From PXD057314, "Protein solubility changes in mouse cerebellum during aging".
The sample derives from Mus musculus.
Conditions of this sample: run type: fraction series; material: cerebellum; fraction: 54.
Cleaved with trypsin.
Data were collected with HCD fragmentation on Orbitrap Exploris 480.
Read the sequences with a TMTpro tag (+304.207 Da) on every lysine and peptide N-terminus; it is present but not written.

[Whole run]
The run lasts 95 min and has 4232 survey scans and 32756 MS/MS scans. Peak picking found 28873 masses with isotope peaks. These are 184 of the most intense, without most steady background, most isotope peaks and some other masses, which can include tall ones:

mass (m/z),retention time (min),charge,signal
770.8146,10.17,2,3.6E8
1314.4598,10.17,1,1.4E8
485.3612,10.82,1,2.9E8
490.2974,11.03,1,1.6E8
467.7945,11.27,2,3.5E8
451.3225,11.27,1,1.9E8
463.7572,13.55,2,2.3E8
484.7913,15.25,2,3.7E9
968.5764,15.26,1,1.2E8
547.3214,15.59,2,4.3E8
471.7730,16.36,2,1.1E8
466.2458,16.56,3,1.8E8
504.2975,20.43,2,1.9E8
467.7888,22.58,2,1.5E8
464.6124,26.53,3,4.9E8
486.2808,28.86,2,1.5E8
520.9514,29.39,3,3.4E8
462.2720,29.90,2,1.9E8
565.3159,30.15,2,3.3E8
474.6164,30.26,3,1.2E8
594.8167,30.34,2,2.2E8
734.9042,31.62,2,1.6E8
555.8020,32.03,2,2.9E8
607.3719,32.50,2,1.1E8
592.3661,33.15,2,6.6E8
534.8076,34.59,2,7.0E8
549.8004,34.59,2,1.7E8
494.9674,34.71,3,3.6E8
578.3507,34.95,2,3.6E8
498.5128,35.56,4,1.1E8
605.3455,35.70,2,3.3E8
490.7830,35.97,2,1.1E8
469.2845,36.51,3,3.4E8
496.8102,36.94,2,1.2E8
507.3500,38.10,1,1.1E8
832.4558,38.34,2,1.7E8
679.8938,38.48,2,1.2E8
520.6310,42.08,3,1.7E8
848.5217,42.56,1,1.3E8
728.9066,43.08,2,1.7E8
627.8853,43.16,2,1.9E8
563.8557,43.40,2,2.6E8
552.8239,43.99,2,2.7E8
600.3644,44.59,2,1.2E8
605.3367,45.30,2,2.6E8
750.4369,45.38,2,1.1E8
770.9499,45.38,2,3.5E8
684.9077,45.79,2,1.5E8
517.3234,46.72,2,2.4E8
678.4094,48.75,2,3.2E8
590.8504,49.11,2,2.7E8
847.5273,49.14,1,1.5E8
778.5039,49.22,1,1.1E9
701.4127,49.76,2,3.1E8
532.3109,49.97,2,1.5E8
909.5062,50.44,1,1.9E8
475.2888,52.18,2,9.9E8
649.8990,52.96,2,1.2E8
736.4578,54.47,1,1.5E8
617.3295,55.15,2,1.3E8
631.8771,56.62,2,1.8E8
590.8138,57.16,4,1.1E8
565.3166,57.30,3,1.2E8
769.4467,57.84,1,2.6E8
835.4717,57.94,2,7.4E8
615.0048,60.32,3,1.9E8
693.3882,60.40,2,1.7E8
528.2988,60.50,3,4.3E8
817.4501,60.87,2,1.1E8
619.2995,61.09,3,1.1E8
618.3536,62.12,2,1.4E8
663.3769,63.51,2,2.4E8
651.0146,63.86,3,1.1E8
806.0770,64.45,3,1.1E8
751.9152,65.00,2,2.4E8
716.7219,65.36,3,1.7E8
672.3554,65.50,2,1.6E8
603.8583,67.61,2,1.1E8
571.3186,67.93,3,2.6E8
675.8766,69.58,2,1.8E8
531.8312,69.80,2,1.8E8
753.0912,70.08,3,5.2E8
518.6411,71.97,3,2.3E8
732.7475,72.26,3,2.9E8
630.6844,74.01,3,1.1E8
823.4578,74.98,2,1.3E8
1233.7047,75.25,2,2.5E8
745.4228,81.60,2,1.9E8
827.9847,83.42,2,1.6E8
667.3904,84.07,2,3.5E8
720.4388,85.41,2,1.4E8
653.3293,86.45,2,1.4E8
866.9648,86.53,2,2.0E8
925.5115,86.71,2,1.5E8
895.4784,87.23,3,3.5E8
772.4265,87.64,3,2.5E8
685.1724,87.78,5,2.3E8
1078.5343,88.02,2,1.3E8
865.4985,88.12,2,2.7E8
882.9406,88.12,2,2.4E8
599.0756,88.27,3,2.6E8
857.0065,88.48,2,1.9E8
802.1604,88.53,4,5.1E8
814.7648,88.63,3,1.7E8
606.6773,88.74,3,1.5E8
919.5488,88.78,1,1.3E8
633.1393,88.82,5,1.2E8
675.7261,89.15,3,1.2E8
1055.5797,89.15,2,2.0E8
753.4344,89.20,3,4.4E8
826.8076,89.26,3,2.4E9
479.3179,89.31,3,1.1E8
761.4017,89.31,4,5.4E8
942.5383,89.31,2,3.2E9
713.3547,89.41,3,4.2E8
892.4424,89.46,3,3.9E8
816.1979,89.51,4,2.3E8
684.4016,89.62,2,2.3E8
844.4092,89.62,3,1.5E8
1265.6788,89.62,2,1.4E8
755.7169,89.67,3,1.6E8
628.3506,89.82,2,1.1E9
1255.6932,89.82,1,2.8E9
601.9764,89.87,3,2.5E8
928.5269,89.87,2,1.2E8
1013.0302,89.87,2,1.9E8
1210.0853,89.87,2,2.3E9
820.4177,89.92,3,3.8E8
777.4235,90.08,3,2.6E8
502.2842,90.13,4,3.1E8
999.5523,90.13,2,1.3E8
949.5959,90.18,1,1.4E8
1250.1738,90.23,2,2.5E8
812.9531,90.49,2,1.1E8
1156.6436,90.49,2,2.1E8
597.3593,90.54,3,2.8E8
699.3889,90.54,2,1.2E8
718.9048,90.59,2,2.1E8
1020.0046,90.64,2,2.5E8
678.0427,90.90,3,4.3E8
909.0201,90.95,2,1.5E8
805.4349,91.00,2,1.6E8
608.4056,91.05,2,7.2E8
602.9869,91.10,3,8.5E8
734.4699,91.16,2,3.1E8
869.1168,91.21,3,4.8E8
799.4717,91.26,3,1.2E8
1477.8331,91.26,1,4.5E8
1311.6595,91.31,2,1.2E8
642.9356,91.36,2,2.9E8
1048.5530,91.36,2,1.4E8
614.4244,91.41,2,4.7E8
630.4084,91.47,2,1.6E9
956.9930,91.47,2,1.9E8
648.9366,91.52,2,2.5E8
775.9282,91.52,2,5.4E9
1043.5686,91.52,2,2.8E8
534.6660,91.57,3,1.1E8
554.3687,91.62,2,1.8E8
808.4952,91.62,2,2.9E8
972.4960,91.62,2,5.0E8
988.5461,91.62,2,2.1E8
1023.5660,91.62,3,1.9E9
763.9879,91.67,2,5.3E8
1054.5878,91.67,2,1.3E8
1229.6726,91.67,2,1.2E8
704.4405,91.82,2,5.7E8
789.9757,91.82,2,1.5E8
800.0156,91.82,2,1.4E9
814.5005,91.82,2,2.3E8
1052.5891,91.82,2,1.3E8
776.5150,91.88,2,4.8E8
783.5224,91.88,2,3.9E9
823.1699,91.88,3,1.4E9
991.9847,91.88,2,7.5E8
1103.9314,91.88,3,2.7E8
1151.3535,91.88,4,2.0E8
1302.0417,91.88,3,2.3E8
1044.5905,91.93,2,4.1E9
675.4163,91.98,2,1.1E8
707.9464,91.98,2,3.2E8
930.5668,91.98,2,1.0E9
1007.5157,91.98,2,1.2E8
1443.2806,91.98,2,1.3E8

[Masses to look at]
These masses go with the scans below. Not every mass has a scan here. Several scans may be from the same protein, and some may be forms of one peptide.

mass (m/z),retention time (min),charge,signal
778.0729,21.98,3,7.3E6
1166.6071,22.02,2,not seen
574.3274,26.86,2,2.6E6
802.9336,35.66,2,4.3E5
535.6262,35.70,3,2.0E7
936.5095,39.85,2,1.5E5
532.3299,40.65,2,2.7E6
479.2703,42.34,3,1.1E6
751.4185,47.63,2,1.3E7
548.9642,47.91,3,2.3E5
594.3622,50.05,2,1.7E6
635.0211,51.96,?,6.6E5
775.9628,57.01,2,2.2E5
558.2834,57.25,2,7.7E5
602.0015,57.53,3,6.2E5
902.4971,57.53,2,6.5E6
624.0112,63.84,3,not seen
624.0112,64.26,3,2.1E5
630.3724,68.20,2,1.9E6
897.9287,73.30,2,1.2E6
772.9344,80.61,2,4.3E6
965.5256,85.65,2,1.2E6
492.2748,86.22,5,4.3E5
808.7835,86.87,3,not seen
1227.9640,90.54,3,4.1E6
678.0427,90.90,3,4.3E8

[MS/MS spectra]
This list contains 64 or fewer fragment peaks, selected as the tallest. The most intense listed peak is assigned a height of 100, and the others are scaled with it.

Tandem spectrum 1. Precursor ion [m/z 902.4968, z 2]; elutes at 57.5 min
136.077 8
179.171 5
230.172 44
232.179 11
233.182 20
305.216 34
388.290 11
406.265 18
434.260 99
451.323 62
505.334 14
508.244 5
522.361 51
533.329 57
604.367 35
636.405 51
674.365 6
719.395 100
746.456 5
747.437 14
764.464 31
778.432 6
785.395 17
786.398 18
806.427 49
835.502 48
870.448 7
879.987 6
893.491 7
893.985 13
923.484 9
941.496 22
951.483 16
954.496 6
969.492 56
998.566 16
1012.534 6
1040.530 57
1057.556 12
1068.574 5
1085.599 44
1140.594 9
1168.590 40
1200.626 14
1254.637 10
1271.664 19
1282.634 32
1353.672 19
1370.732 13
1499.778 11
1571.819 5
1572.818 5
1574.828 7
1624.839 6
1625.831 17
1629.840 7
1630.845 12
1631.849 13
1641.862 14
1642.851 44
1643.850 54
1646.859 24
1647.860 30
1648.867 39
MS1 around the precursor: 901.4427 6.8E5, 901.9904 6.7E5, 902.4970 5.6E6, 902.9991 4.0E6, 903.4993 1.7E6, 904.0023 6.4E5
Peaks accounted for:
* 451.323 = y1
* 522.361 = y2
* 636.405 = y3
* 764.464 = y4
* 835.502 = y5
* 998.566 = y6
* 1085.599 = y7
* 1200.626 = y8
* 1271.664 = y9
* 1370.732 = y10
* 434.260 = b1
* 533.329 = b2
* 604.367 = b3
* 719.395 = b4
* 806.427 = b5
* 969.492 = b6
* 1040.530 = b7
* 1168.590 = b8
* 1282.634 = b9
* 1353.672 = b10
* 746.456 = y4-H2O
* 747.437 = y4-NH3
* 1068.574 = y7-NH3
* 1254.637 = y9-NH3
* 951.483 = b6-H2O
* 406.265 = a1
* 505.334 = a2
* 778.432 = a5
* 941.496 = a6
* 1012.534 = a7
* 1140.594 = a8
* 893.491 = parent-H2O^2+
* 893.985 = parent-NH3^2+
* 136.077 = Y immonium
* 305.216 = tag ion
ID: EVADSYAQNAK
Certainty: 0.99

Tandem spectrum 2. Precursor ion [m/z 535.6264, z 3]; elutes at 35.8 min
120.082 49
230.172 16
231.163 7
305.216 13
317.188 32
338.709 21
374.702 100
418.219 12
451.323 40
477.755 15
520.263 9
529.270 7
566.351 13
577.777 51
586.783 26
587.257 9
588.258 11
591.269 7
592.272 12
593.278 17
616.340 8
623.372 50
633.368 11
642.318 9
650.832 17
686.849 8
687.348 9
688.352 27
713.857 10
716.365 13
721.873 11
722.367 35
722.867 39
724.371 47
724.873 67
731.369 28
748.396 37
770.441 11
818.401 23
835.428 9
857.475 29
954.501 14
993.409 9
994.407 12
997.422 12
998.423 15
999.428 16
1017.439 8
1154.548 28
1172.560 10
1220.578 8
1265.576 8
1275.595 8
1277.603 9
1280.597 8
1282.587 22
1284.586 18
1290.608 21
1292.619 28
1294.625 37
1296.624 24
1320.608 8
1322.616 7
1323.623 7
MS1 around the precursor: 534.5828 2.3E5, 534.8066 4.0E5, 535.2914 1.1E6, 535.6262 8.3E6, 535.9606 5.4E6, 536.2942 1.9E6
Peaks accounted for:
* 451.323 = y1
* 566.351 = y2
* 623.372 = y3
* 770.441 = y4
* 857.475 = y5
* 231.163 = b1^2+
* 633.368 = b3
* 317.188 = b3^2+
* 748.396 = b4
* 374.702 = b4^2+
* 835.428 = b5
* 418.219 = b5^2+
* 520.263 = b7^2+
* 1154.548 = b8
* 577.777 = b8^2+
* 616.340 = b3-NH3
* 731.369 = b4-NH3
* 818.401 = b5-NH3
* 120.082 = F immonium
* 305.216 = tag ion
ID: RGDDSFGDK
Certainty: 0.99

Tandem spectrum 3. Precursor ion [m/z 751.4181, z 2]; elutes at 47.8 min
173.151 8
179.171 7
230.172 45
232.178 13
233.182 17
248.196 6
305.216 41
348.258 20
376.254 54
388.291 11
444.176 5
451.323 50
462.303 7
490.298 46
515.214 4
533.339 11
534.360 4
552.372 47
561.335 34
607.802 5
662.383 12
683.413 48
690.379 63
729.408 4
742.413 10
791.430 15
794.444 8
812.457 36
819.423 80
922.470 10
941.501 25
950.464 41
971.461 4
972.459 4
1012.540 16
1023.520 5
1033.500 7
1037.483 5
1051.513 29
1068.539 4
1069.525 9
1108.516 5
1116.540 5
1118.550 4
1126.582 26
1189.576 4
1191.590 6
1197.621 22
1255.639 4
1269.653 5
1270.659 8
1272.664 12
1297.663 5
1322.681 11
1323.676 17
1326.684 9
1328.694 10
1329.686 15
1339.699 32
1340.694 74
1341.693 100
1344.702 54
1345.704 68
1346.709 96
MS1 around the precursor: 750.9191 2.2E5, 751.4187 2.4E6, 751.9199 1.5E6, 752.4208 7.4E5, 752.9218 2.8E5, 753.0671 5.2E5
Peaks accounted for:
* 451.323 = y1
* 552.372 = y2
* 683.413 = y3
* 812.457 = y4
* 941.501 = y5
* 1012.540 = y6
* 1126.582 = y7
* 376.254 = b1
* 490.298 = b2
* 561.335 = b3
* 690.379 = b4
* 819.423 = b5
* 950.464 = b6
* 1051.513 = b7
* 534.360 = y2-H2O
* 794.444 = y4-H2O
* 1033.500 = b7-H2O
* 348.258 = a1
* 462.303 = a2
* 533.339 = a3
* 662.383 = a4
* 791.430 = a5
* 922.470 = a6
* 1023.520 = a7
* 742.413 = parent-H2O^2+
* 444.176 = int(NAEE)
* 305.216 = tag ion
ID: ANAEEMTK
Certainty: 0.99

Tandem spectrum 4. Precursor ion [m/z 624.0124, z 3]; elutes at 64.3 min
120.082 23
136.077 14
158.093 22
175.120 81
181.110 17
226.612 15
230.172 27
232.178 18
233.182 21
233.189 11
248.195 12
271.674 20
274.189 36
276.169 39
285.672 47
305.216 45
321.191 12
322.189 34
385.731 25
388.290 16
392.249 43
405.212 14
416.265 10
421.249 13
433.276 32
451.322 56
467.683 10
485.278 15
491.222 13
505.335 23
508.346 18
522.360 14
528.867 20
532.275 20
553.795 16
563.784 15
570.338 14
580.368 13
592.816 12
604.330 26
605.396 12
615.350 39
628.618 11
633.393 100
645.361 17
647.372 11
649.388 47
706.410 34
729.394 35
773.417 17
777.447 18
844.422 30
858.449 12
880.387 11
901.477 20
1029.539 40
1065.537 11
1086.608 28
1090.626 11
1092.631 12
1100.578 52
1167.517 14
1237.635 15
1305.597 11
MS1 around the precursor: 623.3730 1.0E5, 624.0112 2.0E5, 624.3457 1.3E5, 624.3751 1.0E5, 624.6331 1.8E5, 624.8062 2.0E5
Peaks accounted for:
* 175.120 = y1
* 274.189 = y2
* 532.275 = y4
* 645.361 = y5
* 773.417 = y6
* 901.477 = y7
* 1029.539 = y8
* 1100.578 = y9
* 1237.635 = y10
* 392.249 = b1
* 505.335 = b2
* 633.393 = b3
* 385.731 = b4^2+
* 421.249 = b5^2+
* 485.278 = b6^2+
* 158.093 = y1-NH3
* 604.330 = b8-H2O^2+
* 605.396 = a3
* 305.216 = tag ion
ID: SLQHAQQQLEEVR
Certainty: 0.99

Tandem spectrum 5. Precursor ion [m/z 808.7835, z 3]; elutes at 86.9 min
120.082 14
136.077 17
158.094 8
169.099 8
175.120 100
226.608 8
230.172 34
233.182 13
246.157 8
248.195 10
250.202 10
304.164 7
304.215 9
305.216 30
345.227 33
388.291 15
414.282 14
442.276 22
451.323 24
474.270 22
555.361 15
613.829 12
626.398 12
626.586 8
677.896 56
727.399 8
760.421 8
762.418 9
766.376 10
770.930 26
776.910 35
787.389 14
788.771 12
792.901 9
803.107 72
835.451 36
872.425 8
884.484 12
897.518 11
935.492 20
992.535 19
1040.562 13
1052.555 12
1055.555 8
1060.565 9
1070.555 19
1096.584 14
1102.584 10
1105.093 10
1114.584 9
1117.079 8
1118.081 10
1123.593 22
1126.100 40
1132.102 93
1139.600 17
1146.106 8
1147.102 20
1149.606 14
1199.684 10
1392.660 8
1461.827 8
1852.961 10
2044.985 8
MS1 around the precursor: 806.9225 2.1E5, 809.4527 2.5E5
Peaks accounted for:
* 175.120 = y1
* 246.157 = y2
* 345.227 = y3
* 474.270 = y4
* 766.376 = y6
* 677.896 = y8^2+
* 770.930 = y10^2+
* 835.451 = y11^2+
* 935.492 = y13^2+
* 442.276 = b1
* 555.361 = b2
* 626.398 = b3
* 884.484 = b5
* 1070.555 = b7
* 613.829 = b8^2+
* 1040.562 = b12^2+
* 158.094 = y1-NH3
* 762.418 = y10-NH3^2+
* 1852.961 = y13-NH3
* 414.282 = a1
* 803.107 = parent-NH3^3+
* 136.077 = Y immonium
* 305.216 = tag ion
ID: HIAEEADRKYEEVAR
Certainty: 0.99

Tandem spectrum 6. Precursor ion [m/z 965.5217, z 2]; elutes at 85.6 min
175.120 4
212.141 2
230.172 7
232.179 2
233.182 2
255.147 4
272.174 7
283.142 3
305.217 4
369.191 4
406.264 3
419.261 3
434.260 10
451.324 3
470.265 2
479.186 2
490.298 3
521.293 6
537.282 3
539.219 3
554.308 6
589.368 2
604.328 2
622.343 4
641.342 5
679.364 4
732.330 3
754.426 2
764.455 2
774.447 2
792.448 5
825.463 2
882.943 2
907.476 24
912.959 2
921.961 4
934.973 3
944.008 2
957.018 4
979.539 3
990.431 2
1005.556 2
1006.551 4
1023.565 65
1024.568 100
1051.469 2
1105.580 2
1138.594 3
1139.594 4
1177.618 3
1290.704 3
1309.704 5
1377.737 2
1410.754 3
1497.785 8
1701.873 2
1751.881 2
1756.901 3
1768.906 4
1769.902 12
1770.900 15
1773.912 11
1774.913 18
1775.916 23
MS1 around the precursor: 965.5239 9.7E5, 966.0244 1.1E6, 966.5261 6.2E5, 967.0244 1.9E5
Peaks accounted for:
* 175.120 = y1
* 272.174 = y2
* 554.308 = y5
* 641.342 = y6
* 754.426 = y7
* 825.463 = y8
* 1023.565 = y10
* 1138.594 = y11
* 434.260 = b1
* 521.293 = b2
* 622.343 = b3
* 679.364 = b4
* 792.448 = b5
* 907.476 = b6
* 1105.580 = b8
* 255.147 = y2-NH3
* 369.191 = y3-NH3
* 537.282 = y5-NH3
* 1005.556 = y10-H2O
* 604.328 = b3-H2O
* 406.264 = a1
* 764.455 = a5
* 283.142 = int(PAN)
* 470.265 = int(PTALS)
* 305.217 = tag ion
* 1139.594 = y11 iso1
ID: ESTGLDPTALSPANPR
Certainty: 0.99

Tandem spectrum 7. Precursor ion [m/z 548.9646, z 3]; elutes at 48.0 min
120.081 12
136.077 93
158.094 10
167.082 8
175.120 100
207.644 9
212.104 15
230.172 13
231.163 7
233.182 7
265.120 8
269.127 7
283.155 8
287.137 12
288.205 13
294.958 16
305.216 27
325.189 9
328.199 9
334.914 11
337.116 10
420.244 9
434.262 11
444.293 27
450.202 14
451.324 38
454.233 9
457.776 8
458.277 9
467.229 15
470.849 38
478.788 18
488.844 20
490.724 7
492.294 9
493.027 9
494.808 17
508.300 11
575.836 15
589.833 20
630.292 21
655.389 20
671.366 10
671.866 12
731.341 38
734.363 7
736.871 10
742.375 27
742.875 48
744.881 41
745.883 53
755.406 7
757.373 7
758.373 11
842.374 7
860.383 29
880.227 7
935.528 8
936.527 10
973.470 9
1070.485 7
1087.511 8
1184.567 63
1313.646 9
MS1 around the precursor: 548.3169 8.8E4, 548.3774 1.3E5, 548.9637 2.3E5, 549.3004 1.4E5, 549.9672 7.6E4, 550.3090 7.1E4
Peaks accounted for:
* 175.120 = y1
* 467.229 = y3
* 630.292 = y4
* 731.341 = y5
* 860.383 = y6
* 973.470 = y7
* 1087.511 = y8
* 1184.567 = y9
* 231.163 = b1^2+
* 457.776 = b5^2+
* 508.300 = b6^2+
* 589.833 = b7^2+
* 671.366 = b8^2+
* 158.094 = y1-NH3
* 287.137 = y2-NH3
* 450.202 = y3-NH3
* 842.374 = y6-H2O
* 1070.485 = y8-NH3
* 655.389 = b3-NH3
* 328.199 = b3-NH3^2+
* 212.104 = int(PN)
* 265.120 = int(TY)
* 325.189 = int(PNL)
* 454.233 = int(PNLE)
* 136.077 = Y immonium
* 305.216 = tag ion
* 458.277 = b5^2+ iso1
* 671.866 = b8^2+ iso1
ID: RPNLETYYER
Certainty: 0.99

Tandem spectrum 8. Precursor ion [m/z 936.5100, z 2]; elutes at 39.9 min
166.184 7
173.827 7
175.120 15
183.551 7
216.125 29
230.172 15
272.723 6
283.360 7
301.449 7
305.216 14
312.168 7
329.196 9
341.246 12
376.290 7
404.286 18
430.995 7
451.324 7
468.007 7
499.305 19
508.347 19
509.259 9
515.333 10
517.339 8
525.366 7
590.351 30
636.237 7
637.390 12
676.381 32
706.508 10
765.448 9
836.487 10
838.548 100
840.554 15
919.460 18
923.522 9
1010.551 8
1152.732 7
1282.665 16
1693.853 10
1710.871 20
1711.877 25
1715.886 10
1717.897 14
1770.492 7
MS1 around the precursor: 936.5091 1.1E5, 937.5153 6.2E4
Peaks accounted for:
* 451.324 = y1
* 508.347 = y2
* 637.390 = y3
* 765.448 = y4
* 836.487 = y5
* 923.522 = y6
* 1010.551 = y7
* 1282.665 = y10
* 404.286 = b1
* 590.351 = b3
* 376.290 = a1
* 305.216 = tag ion
ID: VADASNSSAQEGK
Certainty: 0.99

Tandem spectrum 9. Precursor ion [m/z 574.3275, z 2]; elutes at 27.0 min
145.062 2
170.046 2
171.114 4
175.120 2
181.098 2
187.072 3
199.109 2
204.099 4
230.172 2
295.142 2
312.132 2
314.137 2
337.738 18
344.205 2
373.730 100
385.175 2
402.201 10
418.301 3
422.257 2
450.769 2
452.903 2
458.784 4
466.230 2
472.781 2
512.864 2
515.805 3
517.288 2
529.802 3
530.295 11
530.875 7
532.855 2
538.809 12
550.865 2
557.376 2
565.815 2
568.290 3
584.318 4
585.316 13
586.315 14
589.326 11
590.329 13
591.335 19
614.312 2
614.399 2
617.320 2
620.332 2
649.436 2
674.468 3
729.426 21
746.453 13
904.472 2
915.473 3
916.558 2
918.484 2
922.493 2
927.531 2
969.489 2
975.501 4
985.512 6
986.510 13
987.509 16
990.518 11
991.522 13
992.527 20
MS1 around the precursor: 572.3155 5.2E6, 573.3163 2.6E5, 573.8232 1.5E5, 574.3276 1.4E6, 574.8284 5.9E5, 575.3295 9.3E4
Peaks accounted for:
* 204.099 = y2
* 402.201 = y4
* 418.301 = b1
* 746.453 = b4
* 373.730 = b4^2+
* 422.257 = b5^2+
* 472.781 = b6^2+
* 529.802 = b7^2+
* 187.072 = y2-NH3
* 385.175 = y4-NH3
* 557.376 = b2-NH3
* 614.399 = b3-NH3
* 729.426 = b4-NH3
* 927.531 = b6-NH3
* 565.815 = parent-NH3^2+
* 314.137 = int(DPT)
ID: LRGDPTNA
Certainty: 0.99

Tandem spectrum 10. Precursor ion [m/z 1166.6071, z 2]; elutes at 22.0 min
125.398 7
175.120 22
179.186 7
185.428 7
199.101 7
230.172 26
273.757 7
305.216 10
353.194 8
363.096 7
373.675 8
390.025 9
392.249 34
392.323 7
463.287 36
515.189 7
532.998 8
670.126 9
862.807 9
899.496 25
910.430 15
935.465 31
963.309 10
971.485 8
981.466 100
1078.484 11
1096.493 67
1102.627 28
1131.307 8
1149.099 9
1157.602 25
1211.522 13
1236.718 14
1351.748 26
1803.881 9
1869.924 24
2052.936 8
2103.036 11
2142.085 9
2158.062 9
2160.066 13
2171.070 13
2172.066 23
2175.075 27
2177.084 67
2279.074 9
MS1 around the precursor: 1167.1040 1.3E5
Peaks accounted for:
* 175.120 = y1
* 910.430 = y9
* 981.466 = y10
* 1096.493 = y11
* 1211.522 = y12
* 1869.924 = y15
* 935.465 = y15^2+
* 392.249 = b1
* 463.287 = b2
* 1236.718 = b6
* 1351.748 = b7
* 1078.484 = y11-H2O
* 1157.602 = parent-H2O^2+
* 305.216 = tag ion
ID: SAPKEDDASASTSQSSR
Certainty: 0.90

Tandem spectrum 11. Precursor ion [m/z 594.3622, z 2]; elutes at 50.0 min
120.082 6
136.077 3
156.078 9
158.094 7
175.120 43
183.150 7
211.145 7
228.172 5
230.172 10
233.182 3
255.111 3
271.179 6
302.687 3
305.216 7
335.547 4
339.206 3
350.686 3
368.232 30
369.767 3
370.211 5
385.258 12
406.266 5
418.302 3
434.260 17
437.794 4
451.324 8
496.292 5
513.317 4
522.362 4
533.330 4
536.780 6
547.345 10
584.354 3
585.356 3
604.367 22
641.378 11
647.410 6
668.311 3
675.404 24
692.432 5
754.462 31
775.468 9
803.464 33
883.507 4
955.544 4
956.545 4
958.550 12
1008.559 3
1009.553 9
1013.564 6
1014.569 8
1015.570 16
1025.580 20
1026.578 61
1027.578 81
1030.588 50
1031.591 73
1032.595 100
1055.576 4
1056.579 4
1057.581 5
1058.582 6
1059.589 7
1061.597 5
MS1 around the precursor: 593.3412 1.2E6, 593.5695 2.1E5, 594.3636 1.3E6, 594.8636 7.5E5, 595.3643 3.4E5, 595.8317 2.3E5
Peaks accounted for:
* 175.120 = y1
* 385.258 = y3
* 513.317 = y4
* 584.354 = y5
* 641.378 = y6
* 754.462 = y7
* 434.260 = b1
* 547.345 = b2
* 604.367 = b3
* 675.404 = b4
* 803.464 = b5
* 158.094 = y1-NH3
* 271.179 = y2-NH3
* 368.232 = y3-NH3
* 496.292 = y4-NH3
* 406.266 = a1
* 647.410 = a4
* 775.468 = a5
* 585.356 = parent-H2O^2+
* 339.206 = int(QPL)
* 370.211 = int(IGAQ)
* 305.216 = tag ion
ID: EIGAQPLR
Certainty: 0.99

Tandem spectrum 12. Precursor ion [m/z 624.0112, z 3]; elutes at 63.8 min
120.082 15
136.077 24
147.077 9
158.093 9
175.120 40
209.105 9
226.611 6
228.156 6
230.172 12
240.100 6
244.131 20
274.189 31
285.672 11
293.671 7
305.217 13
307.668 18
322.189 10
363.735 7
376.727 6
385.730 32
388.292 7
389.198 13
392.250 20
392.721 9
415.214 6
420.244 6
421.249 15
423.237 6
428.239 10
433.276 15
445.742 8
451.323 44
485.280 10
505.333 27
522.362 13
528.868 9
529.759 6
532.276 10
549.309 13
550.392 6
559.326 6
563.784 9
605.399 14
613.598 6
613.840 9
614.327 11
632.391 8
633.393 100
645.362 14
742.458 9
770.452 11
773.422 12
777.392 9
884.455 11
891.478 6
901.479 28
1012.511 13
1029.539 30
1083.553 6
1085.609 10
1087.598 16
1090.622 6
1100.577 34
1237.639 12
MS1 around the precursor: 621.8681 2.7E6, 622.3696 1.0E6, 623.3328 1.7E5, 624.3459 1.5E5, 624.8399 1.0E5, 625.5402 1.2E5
The same precursor as scan 4 and at about the same time. Recurring here: that scan's y2, y4, y5, y6, y7, y8, y9 and y10.
Peaks accounted for:
* 175.120 = y1
* 274.189 = y2
* 532.276 = y4
* 645.362 = y5
* 773.422 = y6
* 901.479 = y7
* 1029.539 = y8
* 1100.577 = y9
* 1237.639 = y10
* 392.250 = b1
* 505.333 = b2
* 633.393 = b3
* 770.452 = b4
* 385.730 = b4^2+
* 421.249 = b5^2+
* 485.280 = b6^2+
* 549.309 = b7^2+
* 158.093 = y1-NH3
* 884.455 = y7-NH3
* 1012.511 = y8-NH3
* 1083.553 = y9-NH3
* 376.727 = b4-H2O^2+
* 605.399 = a3
* 742.458 = a4
* 209.105 = int(HA)
* 305.217 = tag ion
ID: SLQHAQQQLEEVR
Certainty: 0.99

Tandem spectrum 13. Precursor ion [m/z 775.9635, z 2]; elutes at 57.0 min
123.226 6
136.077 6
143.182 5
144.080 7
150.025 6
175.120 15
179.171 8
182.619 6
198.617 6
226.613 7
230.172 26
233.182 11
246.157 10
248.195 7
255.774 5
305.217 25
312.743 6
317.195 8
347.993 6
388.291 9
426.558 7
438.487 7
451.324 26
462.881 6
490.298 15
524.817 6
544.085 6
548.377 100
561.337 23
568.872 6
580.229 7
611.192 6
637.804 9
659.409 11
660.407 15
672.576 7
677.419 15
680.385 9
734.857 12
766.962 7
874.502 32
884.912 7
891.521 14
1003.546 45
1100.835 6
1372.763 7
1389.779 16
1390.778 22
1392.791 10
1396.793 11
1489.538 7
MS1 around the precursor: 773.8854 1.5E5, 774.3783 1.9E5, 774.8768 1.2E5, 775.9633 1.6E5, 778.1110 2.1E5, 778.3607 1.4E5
Peaks accounted for:
* 451.324 = y1
* 548.377 = y2
* 677.419 = y3
* 891.521 = y5
* 490.298 = b2
* 561.337 = b3
* 660.407 = b4
* 874.502 = b6
* 1003.546 = b7
* 659.409 = y3-H2O
* 766.962 = parent-H2O^2+
* 305.217 = tag ion
ID: GQAVDVEPK
Certainty: 0.99

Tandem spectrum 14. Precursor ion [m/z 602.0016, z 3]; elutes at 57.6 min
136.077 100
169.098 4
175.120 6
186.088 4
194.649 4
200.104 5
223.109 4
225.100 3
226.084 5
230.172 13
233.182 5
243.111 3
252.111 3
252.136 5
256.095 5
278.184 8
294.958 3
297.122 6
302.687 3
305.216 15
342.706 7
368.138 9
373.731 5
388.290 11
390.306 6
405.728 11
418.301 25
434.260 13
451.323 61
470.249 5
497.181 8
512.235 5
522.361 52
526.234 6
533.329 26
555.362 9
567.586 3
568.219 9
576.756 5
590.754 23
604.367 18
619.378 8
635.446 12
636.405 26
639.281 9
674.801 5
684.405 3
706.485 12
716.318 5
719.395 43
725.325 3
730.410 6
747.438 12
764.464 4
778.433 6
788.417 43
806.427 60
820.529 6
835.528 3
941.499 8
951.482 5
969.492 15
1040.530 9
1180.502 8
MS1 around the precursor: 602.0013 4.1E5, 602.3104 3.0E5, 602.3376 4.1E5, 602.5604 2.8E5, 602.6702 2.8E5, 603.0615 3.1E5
Same neutral mass as scan 1, in a different charge state and at about the same time. Shared peaks include that scan's b4, b5, b6, b7, y1, y2, y3 and y4.
Peaks accounted for:
* 451.323 = y1
* 522.361 = y2
* 636.405 = y3
* 764.464 = y4
* 434.260 = b1
* 533.329 = b2
* 604.367 = b3
* 719.395 = b4
* 806.427 = b5
* 969.492 = b6
* 1040.530 = b7
* 619.378 = y3-NH3
* 747.438 = y4-NH3
* 788.417 = b5-H2O
* 951.482 = b6-H2O
* 778.433 = a5
* 941.499 = a6
* 186.088 = int(NA)
* 200.104 = int(AQ)
* 243.111 = int(QN)
* 136.077 = Y immonium
* 305.216 = tag ion
ID: EVADSYAQNAK
Certainty: 0.99

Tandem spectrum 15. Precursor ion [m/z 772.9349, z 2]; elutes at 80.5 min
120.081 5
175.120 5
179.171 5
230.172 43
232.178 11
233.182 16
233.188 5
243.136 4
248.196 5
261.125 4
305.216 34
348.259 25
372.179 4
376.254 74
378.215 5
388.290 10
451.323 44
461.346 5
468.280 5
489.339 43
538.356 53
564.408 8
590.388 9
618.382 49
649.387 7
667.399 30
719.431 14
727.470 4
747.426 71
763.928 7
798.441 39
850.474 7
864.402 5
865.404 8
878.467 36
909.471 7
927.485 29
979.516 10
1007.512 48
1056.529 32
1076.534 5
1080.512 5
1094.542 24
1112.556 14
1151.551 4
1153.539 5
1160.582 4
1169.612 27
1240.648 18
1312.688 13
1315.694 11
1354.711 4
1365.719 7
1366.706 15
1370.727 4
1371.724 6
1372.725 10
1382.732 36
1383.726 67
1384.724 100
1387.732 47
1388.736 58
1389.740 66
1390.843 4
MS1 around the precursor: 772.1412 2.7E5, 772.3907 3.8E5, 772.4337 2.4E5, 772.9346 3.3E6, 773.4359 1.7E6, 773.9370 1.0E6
Peaks accounted for:
* 451.323 = y1
* 538.356 = y2
* 667.399 = y3
* 798.441 = y4
* 927.485 = y5
* 1056.529 = y6
* 1169.612 = y7
* 376.254 = b1
* 489.339 = b2
* 618.382 = b3
* 747.426 = b4
* 878.467 = b5
* 1007.512 = b6
* 1094.542 = b7
* 649.387 = y3-H2O
* 909.471 = y5-H2O
* 1076.534 = b7-H2O
* 348.259 = a1
* 461.346 = a2
* 590.388 = a3
* 719.431 = a4
* 850.474 = a5
* 979.516 = a6
* 763.928 = parent-H2O^2+
* 243.136 = int(LE)
* 372.179 = int(LEE)
* 305.216 = tag ion
ID: ALEEMESK
Certainty: 0.99

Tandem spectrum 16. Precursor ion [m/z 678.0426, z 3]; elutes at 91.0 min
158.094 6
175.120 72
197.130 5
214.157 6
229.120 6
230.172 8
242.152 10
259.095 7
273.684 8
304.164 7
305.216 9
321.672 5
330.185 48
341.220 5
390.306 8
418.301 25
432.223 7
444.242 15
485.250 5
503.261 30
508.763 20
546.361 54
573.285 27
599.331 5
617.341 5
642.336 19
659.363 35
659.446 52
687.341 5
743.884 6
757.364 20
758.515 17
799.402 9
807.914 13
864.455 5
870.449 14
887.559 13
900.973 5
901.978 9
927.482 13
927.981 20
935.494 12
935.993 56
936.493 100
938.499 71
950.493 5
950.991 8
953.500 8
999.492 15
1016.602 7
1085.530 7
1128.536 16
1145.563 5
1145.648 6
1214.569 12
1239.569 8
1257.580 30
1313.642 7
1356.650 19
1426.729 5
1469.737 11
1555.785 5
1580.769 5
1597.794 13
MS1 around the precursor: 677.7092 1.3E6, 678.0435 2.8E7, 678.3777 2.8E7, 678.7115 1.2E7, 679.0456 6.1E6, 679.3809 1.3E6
Peaks accounted for:
* 175.120 = y1
* 304.164 = y2
* 432.223 = y3
* 503.261 = y4
* 659.363 = y5
* 330.185 = y5^2+
* 444.242 = y7^2+
* 508.763 = y8^2+
* 1145.563 = y9
* 573.285 = y9^2+
* 687.341 = y11^2+
* 743.884 = y12^2+
* 807.914 = y13^2+
* 418.301 = b1
* 546.361 = b2
* 659.446 = b3
* 758.515 = b4
* 887.559 = b5
* 1016.602 = b6
* 1145.648 = b7
* 158.094 = y1-NH3
* 485.250 = y4-H2O
* 642.336 = y5-NH3
* 321.672 = y5-NH3^2+
* 757.364 = y6-NH3
* 870.449 = y7-NH3
* 999.492 = y8-NH3
* 1128.536 = y9-NH3
* 1257.580 = y10-NH3
* 1356.650 = y11-NH3
* 1469.737 = y12-NH3
* 1597.794 = y13-NH3
* 799.402 = y13-NH3^2+
* 390.306 = a1
* 214.157 = int(QL-CO)
* 229.120 = int(VE)
* 242.152 = int(QL)
* 259.095 = int(EE)
* 341.220 = int(QLV)
* 305.216 = tag ion
ID: IQLVEEELDRAQER
Certainty: 0.99

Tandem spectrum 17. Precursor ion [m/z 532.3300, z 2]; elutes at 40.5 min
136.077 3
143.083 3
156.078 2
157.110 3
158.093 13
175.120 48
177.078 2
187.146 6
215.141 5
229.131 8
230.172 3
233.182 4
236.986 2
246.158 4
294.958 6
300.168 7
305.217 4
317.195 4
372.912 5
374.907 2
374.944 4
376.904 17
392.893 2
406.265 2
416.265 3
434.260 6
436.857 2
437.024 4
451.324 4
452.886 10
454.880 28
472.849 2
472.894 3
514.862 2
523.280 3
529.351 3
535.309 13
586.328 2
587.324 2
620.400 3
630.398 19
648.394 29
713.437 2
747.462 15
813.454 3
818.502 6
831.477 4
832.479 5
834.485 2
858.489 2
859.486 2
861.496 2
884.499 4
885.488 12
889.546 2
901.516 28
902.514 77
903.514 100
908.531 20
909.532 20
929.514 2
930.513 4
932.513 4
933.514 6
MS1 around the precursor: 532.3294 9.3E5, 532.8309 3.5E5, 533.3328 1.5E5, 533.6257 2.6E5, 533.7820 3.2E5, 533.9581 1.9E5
Peaks accounted for:
* 175.120 = y1
* 246.158 = y2
* 317.195 = y3
* 416.265 = y4
* 529.351 = y5
* 630.398 = y6
* 434.260 = b1
* 535.309 = b2
* 648.394 = b3
* 747.462 = b4
* 818.502 = b5
* 889.546 = b6
* 157.110 = y1-H2O
* 158.093 = y1-NH3
* 229.131 = y2-NH3
* 300.168 = y3-NH3
* 406.265 = a1
* 620.400 = a3
* 305.217 = tag ion
ID: ETLVAAR
Certainty: 0.99

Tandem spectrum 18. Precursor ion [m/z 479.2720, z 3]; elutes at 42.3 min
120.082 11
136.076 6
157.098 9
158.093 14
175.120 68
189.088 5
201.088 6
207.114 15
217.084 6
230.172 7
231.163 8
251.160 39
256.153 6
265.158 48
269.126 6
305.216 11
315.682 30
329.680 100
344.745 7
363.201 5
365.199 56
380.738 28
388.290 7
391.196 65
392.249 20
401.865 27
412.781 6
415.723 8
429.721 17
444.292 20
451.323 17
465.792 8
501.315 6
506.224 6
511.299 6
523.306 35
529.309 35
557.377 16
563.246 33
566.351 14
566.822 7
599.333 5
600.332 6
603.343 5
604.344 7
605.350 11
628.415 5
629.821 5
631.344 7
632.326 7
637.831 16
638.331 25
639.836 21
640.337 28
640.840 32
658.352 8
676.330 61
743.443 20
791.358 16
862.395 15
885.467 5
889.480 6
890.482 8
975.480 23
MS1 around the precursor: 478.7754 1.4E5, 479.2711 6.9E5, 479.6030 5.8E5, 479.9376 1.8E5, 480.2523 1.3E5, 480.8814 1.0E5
Peaks accounted for:
* 175.120 = y1
* 391.196 = y3
* 506.224 = y4
* 563.246 = y5
* 676.330 = y6
* 791.358 = y7
* 862.395 = y8
* 975.480 = y9
* 231.163 = b1^2+
* 380.738 = b4^2+
* 465.792 = b6^2+
* 523.306 = b7^2+
* 566.822 = b8^2+
* 631.344 = b9^2+
* 158.093 = y1-NH3
* 557.377 = b2-NH3
* 628.415 = b3-NH3
* 743.443 = b4-NH3
* 305.216 = tag ion
ID: RLADLGDSER
Certainty: 0.90

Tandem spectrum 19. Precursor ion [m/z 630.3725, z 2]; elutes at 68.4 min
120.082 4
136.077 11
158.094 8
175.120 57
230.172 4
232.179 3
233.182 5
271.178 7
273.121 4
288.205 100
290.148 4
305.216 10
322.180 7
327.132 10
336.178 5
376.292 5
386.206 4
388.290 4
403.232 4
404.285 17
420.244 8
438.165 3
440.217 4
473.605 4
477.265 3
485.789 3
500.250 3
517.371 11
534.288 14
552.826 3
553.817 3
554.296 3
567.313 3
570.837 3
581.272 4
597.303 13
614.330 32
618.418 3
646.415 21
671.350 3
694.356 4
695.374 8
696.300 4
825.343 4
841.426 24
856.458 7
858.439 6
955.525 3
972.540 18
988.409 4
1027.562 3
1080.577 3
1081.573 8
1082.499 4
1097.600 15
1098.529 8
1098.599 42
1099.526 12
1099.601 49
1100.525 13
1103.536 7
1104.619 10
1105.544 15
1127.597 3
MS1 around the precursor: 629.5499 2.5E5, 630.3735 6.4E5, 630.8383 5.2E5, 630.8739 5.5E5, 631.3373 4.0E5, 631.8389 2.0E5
Peaks accounted for:
* 175.120 = y1
* 288.205 = y2
* 403.232 = y3
* 614.330 = y5
* 856.458 = y7
* 404.285 = b1
* 517.371 = b2
* 646.415 = b3
* 972.540 = b6
* 158.094 = y1-NH3
* 271.178 = y2-NH3
* 386.206 = y3-NH3
* 500.250 = y4-NH3
* 597.303 = y5-NH3
* 376.292 = a1
* 618.418 = a3
* 327.132 = int(PND)
* 440.217 = int(PNDL)
* 305.216 = tag ion
ID: VIEPNDLR
Certainty: 0.99
Likely interfering peptide: DFQYIDR (2+, m/z 630.84): y2 290.148, b2 567.313, y5 694.356, b3 695.374, y6 841.426, b4 858.439

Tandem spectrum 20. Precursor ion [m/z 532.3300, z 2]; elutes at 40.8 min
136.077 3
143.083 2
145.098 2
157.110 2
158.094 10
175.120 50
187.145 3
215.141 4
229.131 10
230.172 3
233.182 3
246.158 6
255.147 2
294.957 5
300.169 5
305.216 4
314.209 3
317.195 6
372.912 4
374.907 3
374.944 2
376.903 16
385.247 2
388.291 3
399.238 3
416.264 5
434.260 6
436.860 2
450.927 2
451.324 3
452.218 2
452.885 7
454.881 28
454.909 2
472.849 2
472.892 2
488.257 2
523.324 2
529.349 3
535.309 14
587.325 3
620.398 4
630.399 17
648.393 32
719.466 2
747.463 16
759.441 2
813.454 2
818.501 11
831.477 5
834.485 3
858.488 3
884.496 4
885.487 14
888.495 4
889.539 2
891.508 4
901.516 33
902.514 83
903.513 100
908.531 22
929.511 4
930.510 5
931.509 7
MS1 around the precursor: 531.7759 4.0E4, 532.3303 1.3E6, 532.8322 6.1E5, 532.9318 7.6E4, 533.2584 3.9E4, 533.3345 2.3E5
The same precursor as scan 17 and at about the same time. Shared peaks include that scan's b5, b6, y1, y2, y3, y4, y5 and y6.
Peaks accounted for:
* 175.120 = y1
* 246.158 = y2
* 317.195 = y3
* 416.264 = y4
* 529.349 = y5
* 630.399 = y6
* 434.260 = b1
* 535.309 = b2
* 648.393 = b3
* 747.463 = b4
* 818.501 = b5
* 889.539 = b6
* 157.110 = y1-H2O
* 158.094 = y1-NH3
* 229.131 = y2-NH3
* 300.169 = y3-NH3
* 399.238 = y4-NH3
* 620.398 = a3
* 719.466 = a4
* 523.324 = parent-H2O^2+
* 314.209 = int(TLV)
* 385.247 = int(TLVA)
* 305.216 = tag ion
ID: ETLVAAR
Certainty: 0.99

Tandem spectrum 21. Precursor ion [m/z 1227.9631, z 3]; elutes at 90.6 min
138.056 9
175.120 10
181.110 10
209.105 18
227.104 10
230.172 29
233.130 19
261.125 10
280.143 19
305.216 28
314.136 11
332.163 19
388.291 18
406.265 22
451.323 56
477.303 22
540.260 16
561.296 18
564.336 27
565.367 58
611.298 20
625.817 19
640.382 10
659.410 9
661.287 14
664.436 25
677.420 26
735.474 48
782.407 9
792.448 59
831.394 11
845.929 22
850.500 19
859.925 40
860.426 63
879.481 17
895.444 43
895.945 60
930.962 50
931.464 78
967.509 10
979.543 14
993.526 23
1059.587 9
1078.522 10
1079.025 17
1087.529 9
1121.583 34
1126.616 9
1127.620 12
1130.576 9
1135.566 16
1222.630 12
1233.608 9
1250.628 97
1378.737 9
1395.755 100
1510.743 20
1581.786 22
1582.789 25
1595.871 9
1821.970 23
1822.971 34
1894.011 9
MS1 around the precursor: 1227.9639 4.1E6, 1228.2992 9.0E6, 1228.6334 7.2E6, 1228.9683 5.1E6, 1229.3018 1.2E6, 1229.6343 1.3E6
Peaks accounted for:
* 451.323 = y1
* 565.367 = y2
* 664.436 = y3
* 735.474 = y4
* 850.500 = y5
* 979.543 = y6
* 1126.616 = y7
* 1395.755 = y10
* 1595.871 = y12
* 1821.970 = y14
* 406.265 = b1
* 477.303 = b2
* 564.336 = b3
* 677.420 = b4
* 792.448 = b5
* 879.481 = b6
* 993.526 = b7
* 1121.583 = b8
* 1250.628 = b9
* 1510.743 = b11
* 1581.786 = b12
* 859.925 = b13^2+
* 895.444 = b14^2+
* 930.962 = b15^2+
* 1087.529 = b18^2+
* 1378.737 = y10-NH3
* 659.410 = b4-H2O
* 1233.608 = b9-NH3
* 1078.522 = b18-H2O^2+
* 1135.566 = b19-NH3^2+
* 1222.630 = a9
* 181.110 = int(AH-CO)
* 209.105 = int(AH)
* 227.104 = int(EP)
* 233.130 = int(PY-CO)
* 261.125 = int(PY)
* 280.143 = int(AHA)
* 314.136 = int(PES)
* 332.163 = int(PYA)
* 540.260 = int(PYAHA)
* 611.298 = int(PYAHAA)
* 661.287 = int(PATFED)
* 305.216 = tag ion
* 860.426 = b13^2+ iso1
* 895.945 = b14^2+ iso1
* 931.464 = b15^2+ iso1
* 1079.025 = b18-H2O^2+ iso1
* 1127.620 = y7 iso1
* 1582.789 = b12 iso1
* 1822.971 = y14 iso1
ID: TASIDSNQEPYAHAAPESIPATFEDAVNK
Certainty: 0.99

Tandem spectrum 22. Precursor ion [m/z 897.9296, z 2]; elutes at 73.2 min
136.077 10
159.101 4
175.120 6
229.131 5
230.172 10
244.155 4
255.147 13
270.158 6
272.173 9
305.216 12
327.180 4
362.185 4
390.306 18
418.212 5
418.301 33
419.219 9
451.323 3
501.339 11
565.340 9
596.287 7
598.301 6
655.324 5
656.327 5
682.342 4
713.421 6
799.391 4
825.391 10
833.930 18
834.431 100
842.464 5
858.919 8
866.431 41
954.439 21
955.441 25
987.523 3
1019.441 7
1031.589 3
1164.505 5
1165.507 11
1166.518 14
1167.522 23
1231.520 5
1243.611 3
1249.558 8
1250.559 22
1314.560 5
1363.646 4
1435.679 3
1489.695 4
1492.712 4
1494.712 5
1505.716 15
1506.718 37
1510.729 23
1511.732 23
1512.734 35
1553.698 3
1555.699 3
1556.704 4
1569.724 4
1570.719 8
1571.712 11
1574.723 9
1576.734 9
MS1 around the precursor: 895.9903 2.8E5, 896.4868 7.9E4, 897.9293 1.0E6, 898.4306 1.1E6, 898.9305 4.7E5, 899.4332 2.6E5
Peaks accounted for:
* 175.120 = y1
* 272.173 = y2
* 598.301 = y4
* 418.301 = b1
* 565.340 = b2
* 255.147 = y2-NH3
* 418.212 = y3-NH3
* 825.391 = y7-CH4SO
* 954.439 = y8-CH4SO
* 1166.518 = y10-CH4SO
* 501.339 = b2-CH4SO
* 713.421 = b4-CH4SO
* 842.464 = b5-CH4SO
* 390.306 = a1
* 136.077 = Y immonium
* 305.216 = tag ion
* 955.441 = y8-CH4SO iso1
ID: LM[Oxidation]PDEGSM[Oxidation]YYPR
Certainty: 0.90

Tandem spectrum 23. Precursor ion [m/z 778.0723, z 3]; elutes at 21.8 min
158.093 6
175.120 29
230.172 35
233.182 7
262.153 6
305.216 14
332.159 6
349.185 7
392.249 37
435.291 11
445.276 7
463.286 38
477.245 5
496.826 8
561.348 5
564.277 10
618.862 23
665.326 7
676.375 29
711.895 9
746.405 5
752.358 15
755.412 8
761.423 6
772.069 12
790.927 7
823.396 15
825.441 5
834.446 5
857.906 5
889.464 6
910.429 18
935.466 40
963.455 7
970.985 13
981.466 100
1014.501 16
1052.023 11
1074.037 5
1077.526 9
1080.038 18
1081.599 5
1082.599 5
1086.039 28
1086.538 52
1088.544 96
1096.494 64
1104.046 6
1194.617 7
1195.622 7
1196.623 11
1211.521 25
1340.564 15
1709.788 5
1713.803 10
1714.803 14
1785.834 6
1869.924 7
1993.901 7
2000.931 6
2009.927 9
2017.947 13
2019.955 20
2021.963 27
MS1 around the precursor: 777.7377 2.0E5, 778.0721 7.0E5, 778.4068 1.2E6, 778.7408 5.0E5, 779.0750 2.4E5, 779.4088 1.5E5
Same neutral mass as scan 10, in a different charge state and at about the same time. The peaks in common include that scan's b2, y1, y9, y10, y11, y12, y15 and y15^2+.
Peaks accounted for:
* 175.120 = y1
* 262.153 = y2
* 349.185 = y3
* 477.245 = y4
* 564.277 = y5
* 665.326 = y6
* 752.358 = y7
* 823.396 = y8
* 910.429 = y9
* 981.466 = y10
* 1096.494 = y11
* 1211.521 = y12
* 1340.564 = y13
* 1869.924 = y15
* 935.466 = y15^2+
* 970.985 = y16^2+
* 392.249 = b1
* 463.286 = b2
* 496.826 = b4^2+
* 561.348 = b5^2+
* 618.862 = b6^2+
* 676.375 = b7^2+
* 711.895 = b8^2+
* 755.412 = b9^2+
* 790.927 = b10^2+
* 834.446 = b11^2+
* 158.093 = y1-NH3
* 332.159 = y3-NH3
* 963.455 = y10-H2O
* 445.276 = b2-H2O
* 746.405 = b9-H2O^2+
* 825.441 = b11-H2O^2+
* 435.291 = a2
* 772.069 = parent-H2O^3+
* 889.464 = int(PKEDD)
* 305.216 = tag ion
ID: SAPKEDDASASTSQSSR
Certainty: 0.99

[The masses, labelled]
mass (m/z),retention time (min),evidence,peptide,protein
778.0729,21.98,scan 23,SAPKEDDASASTSQSSR,Eif4b
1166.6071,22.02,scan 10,SAPKEDDASASTSQSSR,Eif4b
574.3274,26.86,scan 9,LRGDPTNA,Hk1
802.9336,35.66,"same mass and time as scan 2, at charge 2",RGDDSFGDK,Eif4b
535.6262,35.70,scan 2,RGDDSFGDK,Eif4b
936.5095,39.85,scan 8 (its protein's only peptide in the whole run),VADASNSSAQEGK,Emsy (rests on one peptide)
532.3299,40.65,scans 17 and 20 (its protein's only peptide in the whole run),ETLVAAR,Vwa7 (rests on one peptide)
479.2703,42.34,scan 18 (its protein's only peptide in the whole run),RLADLGDSER,Gpkow (rests on one peptide)
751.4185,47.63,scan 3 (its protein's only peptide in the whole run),ANAEEMTK,Hdac1 (rests on one peptide)
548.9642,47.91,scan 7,RPNLETYYER,Gdap1
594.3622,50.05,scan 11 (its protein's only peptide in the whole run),EIGAQPLR,Tbc1d19 (rests on one peptide)
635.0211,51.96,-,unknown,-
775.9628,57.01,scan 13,GQAVDVEPK,Hk1
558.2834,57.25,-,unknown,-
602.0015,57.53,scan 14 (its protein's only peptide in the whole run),EVADSYAQNAK,Steep1 (rests on one peptide)
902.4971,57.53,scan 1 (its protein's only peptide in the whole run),EVADSYAQNAK,Steep1 (rests on one peptide)
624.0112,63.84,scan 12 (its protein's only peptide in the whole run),SLQHAQQQLEEVR,Def6 (rests on one peptide)
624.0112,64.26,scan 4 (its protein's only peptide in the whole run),SLQHAQQQLEEVR,Def6 (rests on one peptide)
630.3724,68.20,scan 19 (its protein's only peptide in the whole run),VIEPNDLR,Bclaf3 (rests on one peptide)
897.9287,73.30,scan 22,LM[Oxidation]PDEGSM[Oxidation]YYPR,Gdap1
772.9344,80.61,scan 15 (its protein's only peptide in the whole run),ALEEMESK,Rnf14 (rests on one peptide)
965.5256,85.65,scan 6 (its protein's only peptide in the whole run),ESTGLDPTALSPANPR,Pitpnm3 (rests on one peptide)
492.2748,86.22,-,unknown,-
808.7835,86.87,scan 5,HIAEEADRKYEEVAR,Tpm3 (or a close relative)
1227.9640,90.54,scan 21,TASIDSNQEPYAHAAPESIPATFEDAVNK,Me2
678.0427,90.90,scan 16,IQLVEEELDRAQER,Tpm3 (or a close relative)

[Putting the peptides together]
- Scans 2, 10 and 23: 2 peptides of Eukaryotic translation initiation factor 4B (Eif4b, Q8BGD9). These scans cover residues 215-223 and 340-356 of its 611 residues.
- Scans 5 and 16: 2 peptides of Isoform 2 of Tropomyosin alpha-3 chain (Tpm3, P21107-2). These scans cover residues 56-69 and 117-131 of its 248 residues. Each could also come from a close relative.
- Scans 7 and 22: 2 peptides of Ganglioside-induced differentiation-associated protein 1 (Gdap1, O88741). These scans cover residues 109-120 and 273-282 of its 358 residues.
- Scans 9 and 13: 2 peptides of Hexokinase-1 (Hk1, P17710). These scans cover residues 60-68 and 967-974 of its 974 residues.